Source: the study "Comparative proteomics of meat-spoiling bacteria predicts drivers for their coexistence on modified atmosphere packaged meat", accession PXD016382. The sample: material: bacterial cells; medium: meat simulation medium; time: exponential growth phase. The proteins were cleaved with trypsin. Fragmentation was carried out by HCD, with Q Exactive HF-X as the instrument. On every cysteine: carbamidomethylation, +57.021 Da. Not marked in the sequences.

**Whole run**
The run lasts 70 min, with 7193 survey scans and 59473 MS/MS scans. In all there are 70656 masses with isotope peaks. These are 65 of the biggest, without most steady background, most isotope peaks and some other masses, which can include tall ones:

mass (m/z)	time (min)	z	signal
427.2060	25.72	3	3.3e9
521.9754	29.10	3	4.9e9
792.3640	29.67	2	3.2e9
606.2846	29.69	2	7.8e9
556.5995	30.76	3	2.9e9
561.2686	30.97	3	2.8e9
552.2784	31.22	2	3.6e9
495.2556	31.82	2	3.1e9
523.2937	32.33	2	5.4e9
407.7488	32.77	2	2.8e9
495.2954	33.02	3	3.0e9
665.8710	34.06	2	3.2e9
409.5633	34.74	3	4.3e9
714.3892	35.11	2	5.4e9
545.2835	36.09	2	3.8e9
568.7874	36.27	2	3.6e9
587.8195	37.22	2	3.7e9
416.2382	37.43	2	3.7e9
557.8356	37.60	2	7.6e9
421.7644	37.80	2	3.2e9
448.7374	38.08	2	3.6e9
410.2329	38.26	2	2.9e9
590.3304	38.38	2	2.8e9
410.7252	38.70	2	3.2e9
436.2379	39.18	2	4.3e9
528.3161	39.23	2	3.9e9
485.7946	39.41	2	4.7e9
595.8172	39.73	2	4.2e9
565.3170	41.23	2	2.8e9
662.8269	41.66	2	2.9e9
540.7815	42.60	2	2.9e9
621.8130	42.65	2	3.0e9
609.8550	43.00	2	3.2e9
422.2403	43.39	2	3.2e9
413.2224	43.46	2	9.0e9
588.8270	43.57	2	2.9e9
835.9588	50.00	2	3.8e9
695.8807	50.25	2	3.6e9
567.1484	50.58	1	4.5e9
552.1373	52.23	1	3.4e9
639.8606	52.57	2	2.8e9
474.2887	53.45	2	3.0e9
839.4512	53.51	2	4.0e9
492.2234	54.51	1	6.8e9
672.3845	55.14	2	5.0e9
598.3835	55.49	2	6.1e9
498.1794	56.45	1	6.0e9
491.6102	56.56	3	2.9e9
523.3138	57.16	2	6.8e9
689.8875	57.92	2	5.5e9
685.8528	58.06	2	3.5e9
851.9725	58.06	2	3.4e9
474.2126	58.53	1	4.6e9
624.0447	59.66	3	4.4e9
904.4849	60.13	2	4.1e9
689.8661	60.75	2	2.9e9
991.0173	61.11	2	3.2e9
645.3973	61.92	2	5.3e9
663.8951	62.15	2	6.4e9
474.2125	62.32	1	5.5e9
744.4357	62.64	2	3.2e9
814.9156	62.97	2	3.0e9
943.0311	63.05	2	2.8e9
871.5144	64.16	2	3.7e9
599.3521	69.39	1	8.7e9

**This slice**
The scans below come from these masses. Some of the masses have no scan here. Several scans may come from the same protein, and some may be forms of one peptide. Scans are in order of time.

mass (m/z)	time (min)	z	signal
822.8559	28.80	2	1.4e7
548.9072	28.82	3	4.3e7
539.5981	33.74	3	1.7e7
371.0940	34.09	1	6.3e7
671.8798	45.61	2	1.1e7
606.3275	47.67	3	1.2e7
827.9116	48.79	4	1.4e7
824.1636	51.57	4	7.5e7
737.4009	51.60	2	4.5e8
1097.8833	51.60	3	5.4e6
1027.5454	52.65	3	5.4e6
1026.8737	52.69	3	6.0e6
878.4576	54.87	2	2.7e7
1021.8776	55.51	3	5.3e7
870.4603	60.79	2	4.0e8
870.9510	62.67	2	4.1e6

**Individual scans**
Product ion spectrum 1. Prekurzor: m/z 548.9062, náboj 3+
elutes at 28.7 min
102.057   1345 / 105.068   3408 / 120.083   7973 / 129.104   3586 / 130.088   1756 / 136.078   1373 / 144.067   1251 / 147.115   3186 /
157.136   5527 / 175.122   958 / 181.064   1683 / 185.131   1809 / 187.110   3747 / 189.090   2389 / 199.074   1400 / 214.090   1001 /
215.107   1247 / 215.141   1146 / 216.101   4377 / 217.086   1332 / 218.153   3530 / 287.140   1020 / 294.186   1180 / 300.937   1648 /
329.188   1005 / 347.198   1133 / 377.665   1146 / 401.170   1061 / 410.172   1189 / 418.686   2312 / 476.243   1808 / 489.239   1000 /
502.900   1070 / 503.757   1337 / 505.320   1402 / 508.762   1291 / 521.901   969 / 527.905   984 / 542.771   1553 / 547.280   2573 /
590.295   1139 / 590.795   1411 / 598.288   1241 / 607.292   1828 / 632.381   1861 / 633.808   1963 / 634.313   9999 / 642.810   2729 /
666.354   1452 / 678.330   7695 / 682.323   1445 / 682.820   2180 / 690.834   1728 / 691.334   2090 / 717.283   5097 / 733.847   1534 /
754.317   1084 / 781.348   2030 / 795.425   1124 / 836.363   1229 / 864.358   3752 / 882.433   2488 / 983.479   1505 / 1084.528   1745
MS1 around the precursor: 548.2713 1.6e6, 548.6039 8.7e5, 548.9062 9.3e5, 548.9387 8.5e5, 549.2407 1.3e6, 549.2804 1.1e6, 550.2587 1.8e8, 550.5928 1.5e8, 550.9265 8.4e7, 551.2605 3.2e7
Peaks accounted for: 147.115 y1; 218.153 y2; 347.198 y3; 476.243 y4; 547.280 y5; 634.313 y6; 781.348 y7; 217.086 b2; 717.283 b6; 864.358 b7; 129.104 y1-H2O; 130.088 y1-NH3; 329.188 y3-H2O; 199.074 b2-H2O; 189.090 a2; 836.363 a7; 401.170 int(AEEA); 102.057 Imm-E; 120.083 Imm-F
First choice: DTDRDNFM(ox)SAEEAK
Confidence: 99%
Protein: ATP-dependent Clp protease proteolytic subunit (clpP, A0A2R7ZYR3)

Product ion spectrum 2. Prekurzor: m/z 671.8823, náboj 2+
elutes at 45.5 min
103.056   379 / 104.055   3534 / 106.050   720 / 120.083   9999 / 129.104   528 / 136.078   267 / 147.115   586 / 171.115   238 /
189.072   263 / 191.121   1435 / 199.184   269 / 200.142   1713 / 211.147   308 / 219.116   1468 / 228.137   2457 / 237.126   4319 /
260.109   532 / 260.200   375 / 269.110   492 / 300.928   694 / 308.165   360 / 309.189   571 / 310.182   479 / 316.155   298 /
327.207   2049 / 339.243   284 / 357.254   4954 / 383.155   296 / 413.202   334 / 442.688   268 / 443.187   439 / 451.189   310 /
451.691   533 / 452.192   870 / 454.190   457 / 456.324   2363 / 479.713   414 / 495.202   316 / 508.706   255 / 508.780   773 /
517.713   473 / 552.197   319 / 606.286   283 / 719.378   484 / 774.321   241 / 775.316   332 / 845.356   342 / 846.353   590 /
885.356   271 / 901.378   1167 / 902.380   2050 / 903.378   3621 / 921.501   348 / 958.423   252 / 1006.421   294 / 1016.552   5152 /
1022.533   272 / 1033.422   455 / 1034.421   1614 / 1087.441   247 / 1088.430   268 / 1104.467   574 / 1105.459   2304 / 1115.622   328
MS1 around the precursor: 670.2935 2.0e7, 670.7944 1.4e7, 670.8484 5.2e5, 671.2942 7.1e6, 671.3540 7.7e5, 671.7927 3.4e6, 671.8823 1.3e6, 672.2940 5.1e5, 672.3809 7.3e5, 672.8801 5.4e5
Peaks accounted for: 719.378 y6; 1016.552 y9; 508.780 y9(2+); 1115.622 y10; 228.137 b2; 327.207 b3; 310.182 b3-NH3; 200.142 a2
First choice: NLVPTVIEQSSR
Confidence: 90%
Protein: ATP-dependent Clp protease proteolytic subunit (clpP, A0A2R7ZYR3)

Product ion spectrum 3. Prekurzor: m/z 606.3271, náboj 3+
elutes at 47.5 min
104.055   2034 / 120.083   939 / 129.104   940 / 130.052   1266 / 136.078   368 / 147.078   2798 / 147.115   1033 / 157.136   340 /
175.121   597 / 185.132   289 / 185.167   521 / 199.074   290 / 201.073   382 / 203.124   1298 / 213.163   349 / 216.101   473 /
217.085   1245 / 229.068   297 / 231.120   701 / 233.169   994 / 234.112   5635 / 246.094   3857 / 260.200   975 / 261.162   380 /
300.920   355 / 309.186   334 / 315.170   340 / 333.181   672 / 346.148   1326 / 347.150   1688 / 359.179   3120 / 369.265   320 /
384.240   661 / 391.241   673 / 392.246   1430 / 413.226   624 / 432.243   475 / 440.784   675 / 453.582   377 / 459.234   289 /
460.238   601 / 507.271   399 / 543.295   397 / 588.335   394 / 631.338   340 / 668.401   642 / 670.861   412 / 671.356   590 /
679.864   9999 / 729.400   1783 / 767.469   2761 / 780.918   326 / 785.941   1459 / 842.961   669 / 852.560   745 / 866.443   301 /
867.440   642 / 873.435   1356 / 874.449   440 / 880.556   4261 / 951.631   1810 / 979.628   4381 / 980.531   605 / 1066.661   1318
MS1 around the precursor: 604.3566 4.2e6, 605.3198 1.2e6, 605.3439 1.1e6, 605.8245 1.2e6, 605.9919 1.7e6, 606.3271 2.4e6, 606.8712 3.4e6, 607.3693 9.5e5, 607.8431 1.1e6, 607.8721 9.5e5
Peaks accounted for: 175.121 y1; 631.338 y11(2+); 679.864 y12(2+); 729.400 y13(2+); 785.941 y14(2+); 842.961 y15(2+); 246.094 b2; 359.179 b3; 670.861 y12-H2O(2+); 671.356 y12-NH3(2+); 229.068 b2-NH3; 980.531 b9-NH3; 459.234 int(QSSR); 104.055 Imm-M
First choice: MNLVPTVIEQSSRGER with an M+1 precursor
Confidence: 90%
Protein: ATP-dependent Clp protease proteolytic subunit (clpP, A0A2R7ZYR3)

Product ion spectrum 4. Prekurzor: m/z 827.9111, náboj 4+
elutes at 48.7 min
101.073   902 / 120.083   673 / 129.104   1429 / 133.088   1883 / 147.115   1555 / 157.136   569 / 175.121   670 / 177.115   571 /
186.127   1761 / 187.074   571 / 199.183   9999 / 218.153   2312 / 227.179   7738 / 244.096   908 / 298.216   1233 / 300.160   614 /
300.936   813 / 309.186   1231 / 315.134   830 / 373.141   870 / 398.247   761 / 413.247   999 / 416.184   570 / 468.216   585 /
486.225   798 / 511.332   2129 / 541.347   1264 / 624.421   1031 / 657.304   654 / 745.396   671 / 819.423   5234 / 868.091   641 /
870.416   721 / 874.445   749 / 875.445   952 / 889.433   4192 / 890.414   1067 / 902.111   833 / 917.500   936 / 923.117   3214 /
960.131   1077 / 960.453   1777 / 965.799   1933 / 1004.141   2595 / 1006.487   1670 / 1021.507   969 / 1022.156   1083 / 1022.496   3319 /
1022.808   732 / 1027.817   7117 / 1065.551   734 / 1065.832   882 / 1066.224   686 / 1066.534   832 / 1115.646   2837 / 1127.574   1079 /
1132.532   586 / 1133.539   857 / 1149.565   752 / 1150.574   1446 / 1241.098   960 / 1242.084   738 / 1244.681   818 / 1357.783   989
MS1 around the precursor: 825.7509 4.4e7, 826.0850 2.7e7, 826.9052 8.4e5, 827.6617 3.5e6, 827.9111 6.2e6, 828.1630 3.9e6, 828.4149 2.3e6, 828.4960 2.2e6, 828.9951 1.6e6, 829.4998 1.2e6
Peaks accounted for: 147.115 y1; 218.153 y2; 657.304 y11(2+); 1241.098 y21(2+); 870.416 y22(3+); 889.433 y23(3+); 923.117 y24(3+); 965.799 y25(3+); 1004.141 y26(3+); 1027.817 y27(3+); 227.179 b2; 298.216 b3; 413.247 b4; 129.104 y1-H2O; 199.183 a2; 187.074 int(AD); 244.096 int(DQ); 300.160 int(LAD); 315.134 int(ADQ); 416.184 int(ADQT); 101.073 Imm-Q; 120.083 Imm-F
First choice: ILADQTGQPIEVIERDTDRDNFM(ox)SAEEAK with an M+1 precursor
Confidence: 85%
Protein: ATP-dependent Clp protease proteolytic subunit (clpP, A0A2R7ZYR3)

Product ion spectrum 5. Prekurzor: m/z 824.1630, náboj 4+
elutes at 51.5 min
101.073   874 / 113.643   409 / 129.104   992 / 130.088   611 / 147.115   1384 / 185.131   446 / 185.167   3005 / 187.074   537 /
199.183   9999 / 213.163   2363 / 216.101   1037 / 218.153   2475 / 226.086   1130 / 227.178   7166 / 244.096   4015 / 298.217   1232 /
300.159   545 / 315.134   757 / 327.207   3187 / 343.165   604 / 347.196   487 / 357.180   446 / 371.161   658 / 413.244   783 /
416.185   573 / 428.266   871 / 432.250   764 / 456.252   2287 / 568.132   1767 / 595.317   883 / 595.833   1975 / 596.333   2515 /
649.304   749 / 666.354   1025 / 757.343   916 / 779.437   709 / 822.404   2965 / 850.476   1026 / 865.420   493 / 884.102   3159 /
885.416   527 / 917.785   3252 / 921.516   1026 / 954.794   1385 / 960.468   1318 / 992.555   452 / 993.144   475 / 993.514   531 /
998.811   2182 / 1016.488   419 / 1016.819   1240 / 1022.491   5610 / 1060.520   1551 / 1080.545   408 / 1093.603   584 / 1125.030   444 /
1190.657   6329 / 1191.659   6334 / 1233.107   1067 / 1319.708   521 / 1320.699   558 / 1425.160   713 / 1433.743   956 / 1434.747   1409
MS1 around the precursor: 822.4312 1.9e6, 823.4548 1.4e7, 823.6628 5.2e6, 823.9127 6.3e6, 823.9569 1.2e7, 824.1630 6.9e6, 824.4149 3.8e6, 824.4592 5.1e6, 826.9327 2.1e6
Peaks accounted for: 147.115 y1; 218.153 y2; 347.196 y3; 649.304 y11(2+); 757.343 y13(2+); 1233.107 y21(2+); 822.404 y21(3+); 884.102 y23(3+); 917.785 y24(3+); 960.468 y25(3+); 998.811 y26(3+); 1022.491 y27(3+); 227.178 b2; 298.217 b3; 413.244 b4; 129.104 y1-H2O; 130.088 y1-NH3; 199.183 a2; 185.131 int(LA); 185.167 int(VI-CO); 187.074 int(AD); 213.163 int(VI); 216.101 int(DQ-CO); 244.096 int(DQ); 300.159 int(LAD); 315.134 int(ADQ); 416.185 int(ADQT); 101.073 Imm-Q
First choice: ILADQTGQPIEVIERDTDRDNFMSAEEAK with an M+2 precursor
Confidence: 85%
Protein: ATP-dependent Clp protease proteolytic subunit (clpP, A0A2R7ZYR3)

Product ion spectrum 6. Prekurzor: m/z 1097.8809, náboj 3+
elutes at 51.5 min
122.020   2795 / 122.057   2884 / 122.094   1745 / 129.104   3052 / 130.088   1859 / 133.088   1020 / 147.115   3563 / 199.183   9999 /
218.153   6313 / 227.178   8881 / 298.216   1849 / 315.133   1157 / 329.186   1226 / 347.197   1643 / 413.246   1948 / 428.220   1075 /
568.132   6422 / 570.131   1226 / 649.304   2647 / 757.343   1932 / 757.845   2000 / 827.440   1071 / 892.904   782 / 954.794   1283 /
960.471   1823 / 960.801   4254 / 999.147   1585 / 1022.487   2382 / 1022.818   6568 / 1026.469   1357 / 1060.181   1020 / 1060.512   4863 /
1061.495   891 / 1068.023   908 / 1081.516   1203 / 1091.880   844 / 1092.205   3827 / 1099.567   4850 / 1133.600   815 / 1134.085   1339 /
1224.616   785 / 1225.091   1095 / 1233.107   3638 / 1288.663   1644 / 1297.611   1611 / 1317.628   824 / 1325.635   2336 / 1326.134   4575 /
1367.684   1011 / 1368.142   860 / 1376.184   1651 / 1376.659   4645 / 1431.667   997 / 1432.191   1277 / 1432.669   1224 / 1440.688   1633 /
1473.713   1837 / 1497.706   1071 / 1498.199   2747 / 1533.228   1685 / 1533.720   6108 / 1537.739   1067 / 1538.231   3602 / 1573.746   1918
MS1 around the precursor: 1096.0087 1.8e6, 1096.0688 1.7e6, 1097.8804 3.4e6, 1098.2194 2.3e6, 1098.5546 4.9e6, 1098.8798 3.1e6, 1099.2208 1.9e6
Relative to scan 1, the neutral mass is about 1646.92 Da heavier. The peaks in common include scan 1's y1, y2 and y3.
Peaks accounted for: 147.115 y1; 218.153 y2; 347.197 y3; 1026.469 y9; 1297.611 y11; 649.304 y11(2+); 757.343 y13(2+); 892.904 y15(2+); 1233.107 y21(2+); 1325.635 y23(2+); 1497.706 y26(2+); 1533.228 y27(2+); 1022.487 y27(3+); 1060.181 y28(3+); 227.178 b2; 298.216 b3; 413.246 b4; 827.440 b8; 1537.739 b27(2+); 129.104 y1-H2O; 130.088 y1-NH3; 329.186 y3-H2O; 199.183 a2; 1091.880 prec-H2O(3+); 1092.205 prec-NH3(3+); 315.133 int(ADQ); 428.220 int(LADQ); 757.845 y13(2+)+i; 1022.818 y27(3+)+i; 1326.134 y23(2+)+i; 1498.199 y26(2+)+i; 1538.231 b27(2+)+i
First choice: ILADQTGQPIEVIERDTDRDNFMSAEEAK
Confidence: 90%
Protein: ATP-dependent Clp protease proteolytic subunit (clpP, A0A2R7ZYR3)

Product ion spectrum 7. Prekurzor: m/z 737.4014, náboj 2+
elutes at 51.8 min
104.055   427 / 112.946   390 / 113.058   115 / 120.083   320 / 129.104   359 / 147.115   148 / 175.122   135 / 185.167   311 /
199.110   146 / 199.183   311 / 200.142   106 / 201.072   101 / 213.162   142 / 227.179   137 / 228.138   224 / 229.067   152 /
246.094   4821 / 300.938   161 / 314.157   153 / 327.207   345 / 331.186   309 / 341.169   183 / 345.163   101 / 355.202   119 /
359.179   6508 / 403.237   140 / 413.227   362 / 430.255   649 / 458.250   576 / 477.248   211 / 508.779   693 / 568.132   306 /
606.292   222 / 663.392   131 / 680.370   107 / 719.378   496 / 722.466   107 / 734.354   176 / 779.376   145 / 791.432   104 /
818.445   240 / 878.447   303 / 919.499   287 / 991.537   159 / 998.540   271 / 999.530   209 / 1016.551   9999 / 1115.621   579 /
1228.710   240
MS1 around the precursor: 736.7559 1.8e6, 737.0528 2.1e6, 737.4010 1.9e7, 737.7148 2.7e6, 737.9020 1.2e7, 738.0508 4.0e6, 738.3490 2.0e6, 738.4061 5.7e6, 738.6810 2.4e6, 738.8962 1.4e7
Compared with scan 2, this peptide measures about 131.04 Da heavier. Shared peaks include scan 2's y6, y9, y9(2+) and y10. Shifted by that mass: that scan's b2 to 359.179 (b3 here), b3 to 458.250 (b4 here).
Peaks accounted for: 175.122 y1; 477.248 y4; 606.292 y5; 719.378 y6; 818.445 y7; 919.499 y8; 1016.551 y9; 508.779 y9(2+); 1115.621 y10; 1228.710 y11; 246.094 b2; 359.179 b3; 458.250 b4; 998.540 y9-H2O; 999.530 y9-NH3; 229.067 b2-NH3; 341.169 b3-H2O; 331.186 a3; 430.255 a4; 185.167 int(LV-CO); 199.110 int(PT); 200.142 int(NL-CO); 213.162 int(LV); 228.138 int(NL); 327.207 int(NLV); 104.055 Imm-M
First choice: MNLVPTVIEQSSR
Confidence: 99%
Protein: ATP-dependent Clp protease proteolytic subunit (clpP, A0A2R7ZYR3)

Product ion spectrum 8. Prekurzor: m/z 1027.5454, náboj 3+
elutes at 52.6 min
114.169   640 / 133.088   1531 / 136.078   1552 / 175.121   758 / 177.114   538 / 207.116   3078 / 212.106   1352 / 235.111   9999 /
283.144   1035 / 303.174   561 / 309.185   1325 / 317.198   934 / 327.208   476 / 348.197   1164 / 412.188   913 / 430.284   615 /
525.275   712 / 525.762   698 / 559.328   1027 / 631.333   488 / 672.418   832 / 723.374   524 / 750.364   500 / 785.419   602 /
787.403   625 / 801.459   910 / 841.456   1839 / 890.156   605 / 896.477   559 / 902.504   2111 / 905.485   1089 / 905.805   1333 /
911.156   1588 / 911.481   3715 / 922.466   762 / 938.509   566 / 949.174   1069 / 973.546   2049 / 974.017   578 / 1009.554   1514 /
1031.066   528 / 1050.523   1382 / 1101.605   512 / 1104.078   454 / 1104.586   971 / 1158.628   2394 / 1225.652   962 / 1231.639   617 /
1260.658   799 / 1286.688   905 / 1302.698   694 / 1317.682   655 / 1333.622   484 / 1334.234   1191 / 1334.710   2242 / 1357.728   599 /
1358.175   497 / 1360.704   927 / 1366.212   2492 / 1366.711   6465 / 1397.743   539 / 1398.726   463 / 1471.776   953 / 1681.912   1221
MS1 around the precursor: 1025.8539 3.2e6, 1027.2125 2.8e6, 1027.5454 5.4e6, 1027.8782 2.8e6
Peaks accounted for: 175.121 y1; 317.198 y3; 430.284 y4; 559.328 y5; 672.418 y6; 801.459 y7; 902.504 y8; 973.546 y9; 1101.605 y10; 1158.628 y11; 1286.688 y12; 1357.728 y13; 1471.776 y15; 1681.912 y17; 841.456 y17(2+); 905.485 y18(2+); 974.017 y19(2+); 1104.078 y21(2+); 1260.658 y24(2+); 1317.682 y25(2+); 1366.212 y26(2+); 235.111 b2; 348.197 b3; 896.477 y18-H2O(2+); 207.116 a2; 212.106 int(PN); 283.144 int(PNA); 412.188 int(PNAE); 525.275 int(PNAEI); 136.078 Imm-Y; 1104.586 y21(2+)+i; 1366.711 y26(2+)+i
First choice: YALPNAEIM(ox)IHQPLGGAQGQATEIEIAAR with an M+2 precursor
Confidence: 98%
Protein: ATP-dependent Clp protease proteolytic subunit (clpP, A0A2R7ZYR3)

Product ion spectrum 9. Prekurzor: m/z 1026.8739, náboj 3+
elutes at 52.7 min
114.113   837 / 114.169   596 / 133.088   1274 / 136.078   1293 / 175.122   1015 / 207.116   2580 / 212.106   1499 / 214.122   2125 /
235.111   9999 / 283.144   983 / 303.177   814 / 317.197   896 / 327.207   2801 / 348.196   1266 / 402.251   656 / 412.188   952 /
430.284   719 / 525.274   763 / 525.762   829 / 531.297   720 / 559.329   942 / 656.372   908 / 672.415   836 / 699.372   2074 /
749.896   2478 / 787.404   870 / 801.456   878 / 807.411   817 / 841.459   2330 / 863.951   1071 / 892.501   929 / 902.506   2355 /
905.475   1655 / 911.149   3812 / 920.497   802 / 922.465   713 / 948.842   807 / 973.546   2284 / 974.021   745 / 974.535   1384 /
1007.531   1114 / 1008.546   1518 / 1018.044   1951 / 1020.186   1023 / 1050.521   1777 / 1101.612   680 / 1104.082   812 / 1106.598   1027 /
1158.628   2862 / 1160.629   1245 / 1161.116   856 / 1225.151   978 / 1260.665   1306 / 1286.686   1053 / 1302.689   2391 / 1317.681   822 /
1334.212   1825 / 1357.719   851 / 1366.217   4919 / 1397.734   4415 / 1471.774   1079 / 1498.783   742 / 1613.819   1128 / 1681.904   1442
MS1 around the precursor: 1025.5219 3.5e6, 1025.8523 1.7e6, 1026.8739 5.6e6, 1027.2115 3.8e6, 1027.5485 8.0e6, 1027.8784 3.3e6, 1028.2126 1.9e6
Peaks accounted for: 175.122 y1; 317.197 y3; 430.284 y4; 559.329 y5; 672.415 y6; 801.456 y7; 902.506 y8; 973.546 y9; 1101.612 y10; 1158.628 y11; 1286.686 y12; 1357.719 y13; 1471.774 y15; 1681.904 y17; 841.459 y17(2+); 974.021 y19(2+); 1104.082 y21(2+); 1160.629 y22(2+); 1225.151 y23(2+); 1260.665 y24(2+); 1317.681 y25(2+); 1366.217 y26(2+); 911.149 y26(3+); 948.842 y27(3+); 235.111 b2; 348.196 b3; 1334.212 y26-CH4SO(2+); 207.116 a2; 212.106 int(PN); 283.144 int(PNA); 412.188 int(PNAE); 525.274 int(PNAEI); 136.078 Imm-Y
First choice: YALPNAEIM(ox)IHQPLGGAQGQATEIEIAAR
Confidence: 99%
Protein: ATP-dependent Clp protease proteolytic subunit (clpP, A0A2R7ZYR3)
Likely also present: VNIIDTPGHVDFTIEVQR [z=2] - 214.122 b2; 327.207 b3; 402.251 y3; 531.297 y4; 656.372 b6; 892.501 y7; 1007.531 y8; 1106.598 y9; 1397.734 y12; 1498.783 y13; 1613.819 y14

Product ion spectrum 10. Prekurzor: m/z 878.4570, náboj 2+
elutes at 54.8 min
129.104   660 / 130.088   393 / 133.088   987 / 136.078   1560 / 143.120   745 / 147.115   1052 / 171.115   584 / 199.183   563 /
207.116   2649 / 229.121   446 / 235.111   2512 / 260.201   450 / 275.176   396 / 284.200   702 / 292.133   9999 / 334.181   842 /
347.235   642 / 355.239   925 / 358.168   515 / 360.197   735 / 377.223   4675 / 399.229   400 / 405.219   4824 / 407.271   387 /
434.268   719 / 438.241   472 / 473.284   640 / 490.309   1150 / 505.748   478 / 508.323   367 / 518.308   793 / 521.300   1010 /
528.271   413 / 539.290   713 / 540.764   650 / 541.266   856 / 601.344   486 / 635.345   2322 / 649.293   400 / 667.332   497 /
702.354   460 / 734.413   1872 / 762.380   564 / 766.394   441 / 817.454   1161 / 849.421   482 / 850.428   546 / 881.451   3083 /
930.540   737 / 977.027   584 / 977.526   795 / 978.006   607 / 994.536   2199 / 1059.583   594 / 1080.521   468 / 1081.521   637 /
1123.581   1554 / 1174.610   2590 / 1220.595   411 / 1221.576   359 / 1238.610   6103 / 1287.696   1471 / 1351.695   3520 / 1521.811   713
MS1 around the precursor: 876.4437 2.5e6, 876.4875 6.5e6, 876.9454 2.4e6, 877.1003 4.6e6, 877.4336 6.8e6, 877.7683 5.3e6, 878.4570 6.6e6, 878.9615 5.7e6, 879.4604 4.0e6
Peaks accounted for: 147.115 y1; 260.201 y2; 347.235 y3; 434.268 y4; 521.300 y5; 635.345 y6; 734.413 y7; 881.451 y8; 994.536 y9; 1123.581 y10; 1238.610 y11; 1351.695 y12; 1521.811 y14; 235.111 b2; 292.133 b3; 405.219 b4; 518.308 b5; 762.380 b7; 129.104 y1-H2O; 130.088 y1-NH3; 817.454 y8-CH4SO; 930.540 y9-CH4SO; 1059.583 y10-CH4SO; 1174.610 y11-CH4SO; 1220.595 y11-H2O; 1221.576 y11-NH3; 1287.696 y12-CH4SO; 207.116 a2; 377.223 a4; 490.309 a5; 143.120 int(GL-CO); 171.115 int(GL); 229.121 int(ID); 284.200 int(GLI); 334.181 int(YGL); 358.168 int(IDE); 399.229 int(GLID); 136.078 Imm-Y
First choice: AYGLIDEIM(ox)VNSSSLK
Confidence: 99%
Protein: ATP-dependent Clp protease proteolytic subunit (clpP, A0A2R7ZYR3)
Likely also present: NSHTINVENALADSNSIFYTYQK [z=3] - 275.176 y2; 438.241 y3; 539.290 y4; 702.354 y5; 766.394 b7; 849.421 y6; 1080.521 b10

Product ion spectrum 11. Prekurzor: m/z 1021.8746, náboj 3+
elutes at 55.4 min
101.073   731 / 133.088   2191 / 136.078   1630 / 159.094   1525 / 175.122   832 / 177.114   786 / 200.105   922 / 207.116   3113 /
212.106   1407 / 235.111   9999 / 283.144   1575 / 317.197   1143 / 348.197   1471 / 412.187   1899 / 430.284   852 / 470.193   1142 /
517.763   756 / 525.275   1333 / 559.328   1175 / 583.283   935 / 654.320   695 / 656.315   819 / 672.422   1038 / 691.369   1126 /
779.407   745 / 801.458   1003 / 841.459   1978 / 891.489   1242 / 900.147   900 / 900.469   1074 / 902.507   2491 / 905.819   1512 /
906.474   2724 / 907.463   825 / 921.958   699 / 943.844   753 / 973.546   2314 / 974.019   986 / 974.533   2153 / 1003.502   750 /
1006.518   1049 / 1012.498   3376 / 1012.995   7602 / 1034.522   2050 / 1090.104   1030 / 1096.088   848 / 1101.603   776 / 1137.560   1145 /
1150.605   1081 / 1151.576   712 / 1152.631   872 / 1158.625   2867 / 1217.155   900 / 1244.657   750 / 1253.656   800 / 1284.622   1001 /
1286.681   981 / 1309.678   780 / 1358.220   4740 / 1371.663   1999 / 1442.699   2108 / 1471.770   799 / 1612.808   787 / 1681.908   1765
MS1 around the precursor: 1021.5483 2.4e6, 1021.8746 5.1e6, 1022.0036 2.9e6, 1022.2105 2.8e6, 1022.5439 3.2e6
Peaks accounted for: 175.122 y1; 317.197 y3; 430.284 y4; 559.328 y5; 672.422 y6; 801.458 y7; 902.507 y8; 973.546 y9; 1101.603 y10; 1158.625 y11; 1286.681 y12; 1471.770 y15; 1681.908 y17; 841.459 y17(2+); 974.019 y19(2+); 1096.088 y21(2+); 1152.631 y22(2+); 1217.155 y23(2+); 1309.678 y25(2+); 1358.220 y26(2+); 905.819 y26(3+); 235.111 b2; 348.197 b3; 1003.502 b9; 1253.656 b11; 691.369 b12(2+); 207.116 a2; 200.105 int(AQ); 212.106 int(PN); 283.144 int(PNA); 412.187 int(PNAE); 525.275 int(PNAEI); 656.315 int(PNAEIM); 101.073 Imm-Q; 136.078 Imm-Y
First choice: YALPNAEIMIHQPLGGAQGQATEIEIAAR with an M+1 precursor
Confidence: 99%
Protein: ATP-dependent Clp protease proteolytic subunit (clpP, A0A2R7ZYR3)

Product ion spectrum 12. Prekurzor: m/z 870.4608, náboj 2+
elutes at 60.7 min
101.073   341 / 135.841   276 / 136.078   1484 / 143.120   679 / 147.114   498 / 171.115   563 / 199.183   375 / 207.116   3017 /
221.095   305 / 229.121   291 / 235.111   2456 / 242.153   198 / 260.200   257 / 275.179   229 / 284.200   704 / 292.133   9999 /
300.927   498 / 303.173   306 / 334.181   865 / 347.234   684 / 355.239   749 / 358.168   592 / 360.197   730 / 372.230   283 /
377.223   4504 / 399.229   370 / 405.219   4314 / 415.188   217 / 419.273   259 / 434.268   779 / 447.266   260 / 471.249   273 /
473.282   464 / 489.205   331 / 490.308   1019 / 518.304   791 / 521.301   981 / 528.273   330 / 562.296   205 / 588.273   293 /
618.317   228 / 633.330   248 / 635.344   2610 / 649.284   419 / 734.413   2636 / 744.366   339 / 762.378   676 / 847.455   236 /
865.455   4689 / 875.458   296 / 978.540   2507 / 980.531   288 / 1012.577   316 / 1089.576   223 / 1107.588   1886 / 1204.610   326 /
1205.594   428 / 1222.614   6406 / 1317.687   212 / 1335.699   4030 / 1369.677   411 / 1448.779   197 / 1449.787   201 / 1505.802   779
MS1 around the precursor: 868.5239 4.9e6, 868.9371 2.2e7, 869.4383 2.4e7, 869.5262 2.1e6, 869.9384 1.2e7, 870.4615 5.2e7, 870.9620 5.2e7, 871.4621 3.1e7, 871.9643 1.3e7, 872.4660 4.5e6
Relative to scan 10, the neutral mass is about 15.99 Da lighter. Shared peaks include that scan's b7, y1, y2, y3, y4, y5, y6 and y7. Moved by the same mass: that scan's y8 to 865.455, y9 to 978.540, y10 to 1107.588, y11 to 1222.614, y12 to 1335.699.
Peaks accounted for: 147.114 y1; 260.200 y2; 347.234 y3; 434.268 y4; 521.301 y5; 635.344 y6; 734.413 y7; 865.455 y8; 978.540 y9; 1107.588 y10; 1222.614 y11; 1335.699 y12; 1448.779 y13; 1505.802 y14; 235.111 b2; 292.133 b3; 405.219 b4; 518.304 b5; 633.330 b6; 762.378 b7; 875.458 b8; 618.317 y6-NH3; 1089.576 y10-H2O; 1204.610 y11-H2O; 1205.594 y11-NH3; 1317.687 y12-H2O; 744.366 b7-H2O; 207.116 a2; 377.223 a4; 490.308 a5; 143.120 int(GL-CO); 171.115 int(GL); 221.095 int(YG); 229.121 int(ID); 284.200 int(GLI); 334.181 int(YGL); 358.168 int(IDE); 399.229 int(GLID); 447.266 int(YGLI); 471.249 int(LIDE); 489.205 int(DEIM); 136.078 Imm-Y; 1449.787 y13+i
First choice: AYGLIDEIMVNSSSLK
Confidence: 99%
Protein: ATP-dependent Clp protease proteolytic subunit (clpP, A0A2R7ZYR3)

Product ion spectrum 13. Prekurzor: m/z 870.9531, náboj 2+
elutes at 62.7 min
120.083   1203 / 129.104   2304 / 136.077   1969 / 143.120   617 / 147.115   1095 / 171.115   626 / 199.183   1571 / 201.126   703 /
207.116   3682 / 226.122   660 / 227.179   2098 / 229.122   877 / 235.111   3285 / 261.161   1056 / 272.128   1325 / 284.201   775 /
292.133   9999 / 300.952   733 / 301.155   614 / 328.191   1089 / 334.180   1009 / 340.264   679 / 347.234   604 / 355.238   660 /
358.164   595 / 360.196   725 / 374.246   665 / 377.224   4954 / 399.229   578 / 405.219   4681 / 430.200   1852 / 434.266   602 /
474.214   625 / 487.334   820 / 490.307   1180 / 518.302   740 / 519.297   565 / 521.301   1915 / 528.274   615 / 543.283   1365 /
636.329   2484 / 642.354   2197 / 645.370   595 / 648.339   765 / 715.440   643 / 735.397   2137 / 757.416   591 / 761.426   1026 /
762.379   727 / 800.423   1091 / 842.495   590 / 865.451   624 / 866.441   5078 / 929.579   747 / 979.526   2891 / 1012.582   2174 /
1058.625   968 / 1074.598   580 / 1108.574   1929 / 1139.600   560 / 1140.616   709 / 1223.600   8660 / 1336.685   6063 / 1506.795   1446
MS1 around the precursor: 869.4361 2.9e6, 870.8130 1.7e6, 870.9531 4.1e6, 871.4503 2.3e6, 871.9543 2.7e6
Against scan 12, this peptide measures about 0.98 Da heavier. Shared peaks include that scan's b3, b4, b5, b7, y1, y3, y4 and y5. Shifted by that mass: that scan's y6 to 636.329, y7 to 735.397, y8 to 866.441, y9 to 979.526, y10 to 1108.574.
Peaks accounted for: 147.115 y1; 347.234 y3; 434.266 y4; 521.301 y5; 636.329 y6; 735.397 y7; 866.441 y8; 979.526 y9; 1108.574 y10; 1223.600 y11; 1336.685 y12; 1506.795 y14; 235.111 b2; 292.133 b3; 405.219 b4; 518.302 b5; 762.379 b7; 129.104 y1-H2O; 207.116 a2; 377.224 a4; 490.307 a5; 143.120 int(GL-CO); 171.115 int(GL); 199.183 int(LI-CO); 201.126 int(SL); 227.179 int(LI); 229.122 int(ID); 284.201 int(GLI); 334.180 int(YGL); 358.164 int(IDE); 399.229 int(GLID); 136.077 Imm-Y
First choice: AYGLIDEIMVN(deam)SSSLK
Confidence: 99%
Protein: ATP-dependent Clp protease proteolytic subunit (clpP, A0A2R7ZYR3)

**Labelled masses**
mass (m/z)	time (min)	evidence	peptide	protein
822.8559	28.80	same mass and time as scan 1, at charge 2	DTDRDNFM(ox)SAEEAK	clpP
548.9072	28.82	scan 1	DTDRDNFM(ox)SAEEAK	clpP
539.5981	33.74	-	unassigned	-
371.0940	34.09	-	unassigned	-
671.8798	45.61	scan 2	NLVPTVIEQSSR	clpP
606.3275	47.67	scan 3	MNLVPTVIEQSSRGER with an M+1 precursor	clpP
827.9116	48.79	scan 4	ILADQTGQPIEVIERDTDRDNFM(ox)SAEEAK with an M+1 precursor	clpP
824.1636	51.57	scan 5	ILADQTGQPIEVIERDTDRDNFMSAEEAK with an M+2 precursor	clpP
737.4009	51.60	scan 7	MNLVPTVIEQSSR	clpP
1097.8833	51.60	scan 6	ILADQTGQPIEVIERDTDRDNFMSAEEAK	clpP
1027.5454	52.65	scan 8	YALPNAEIM(ox)IHQPLGGAQGQATEIEIAAR with an M+2 precursor	clpP
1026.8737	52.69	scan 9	YALPNAEIM(ox)IHQPLGGAQGQATEIEIAAR	clpP
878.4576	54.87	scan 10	AYGLIDEIM(ox)VNSSSLK	clpP
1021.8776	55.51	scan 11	YALPNAEIMIHQPLGGAQGQATEIEIAAR with an M+1 precursor	clpP
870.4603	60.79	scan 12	AYGLIDEIMVNSSSLK	clpP
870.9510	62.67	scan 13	AYGLIDEIMVN(deam)SSSLK	clpP

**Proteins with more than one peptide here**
- Scans 1, 2, 3, 4, 5, 6, 7, 8, 9, 10, 11, 12 and 13: 7 peptides of ATP-dependent Clp protease proteolytic subunit (clpP, A0A2R7ZYR3). These scans cover residues 1-16, 113-141 and 153-197 of its 197 residues.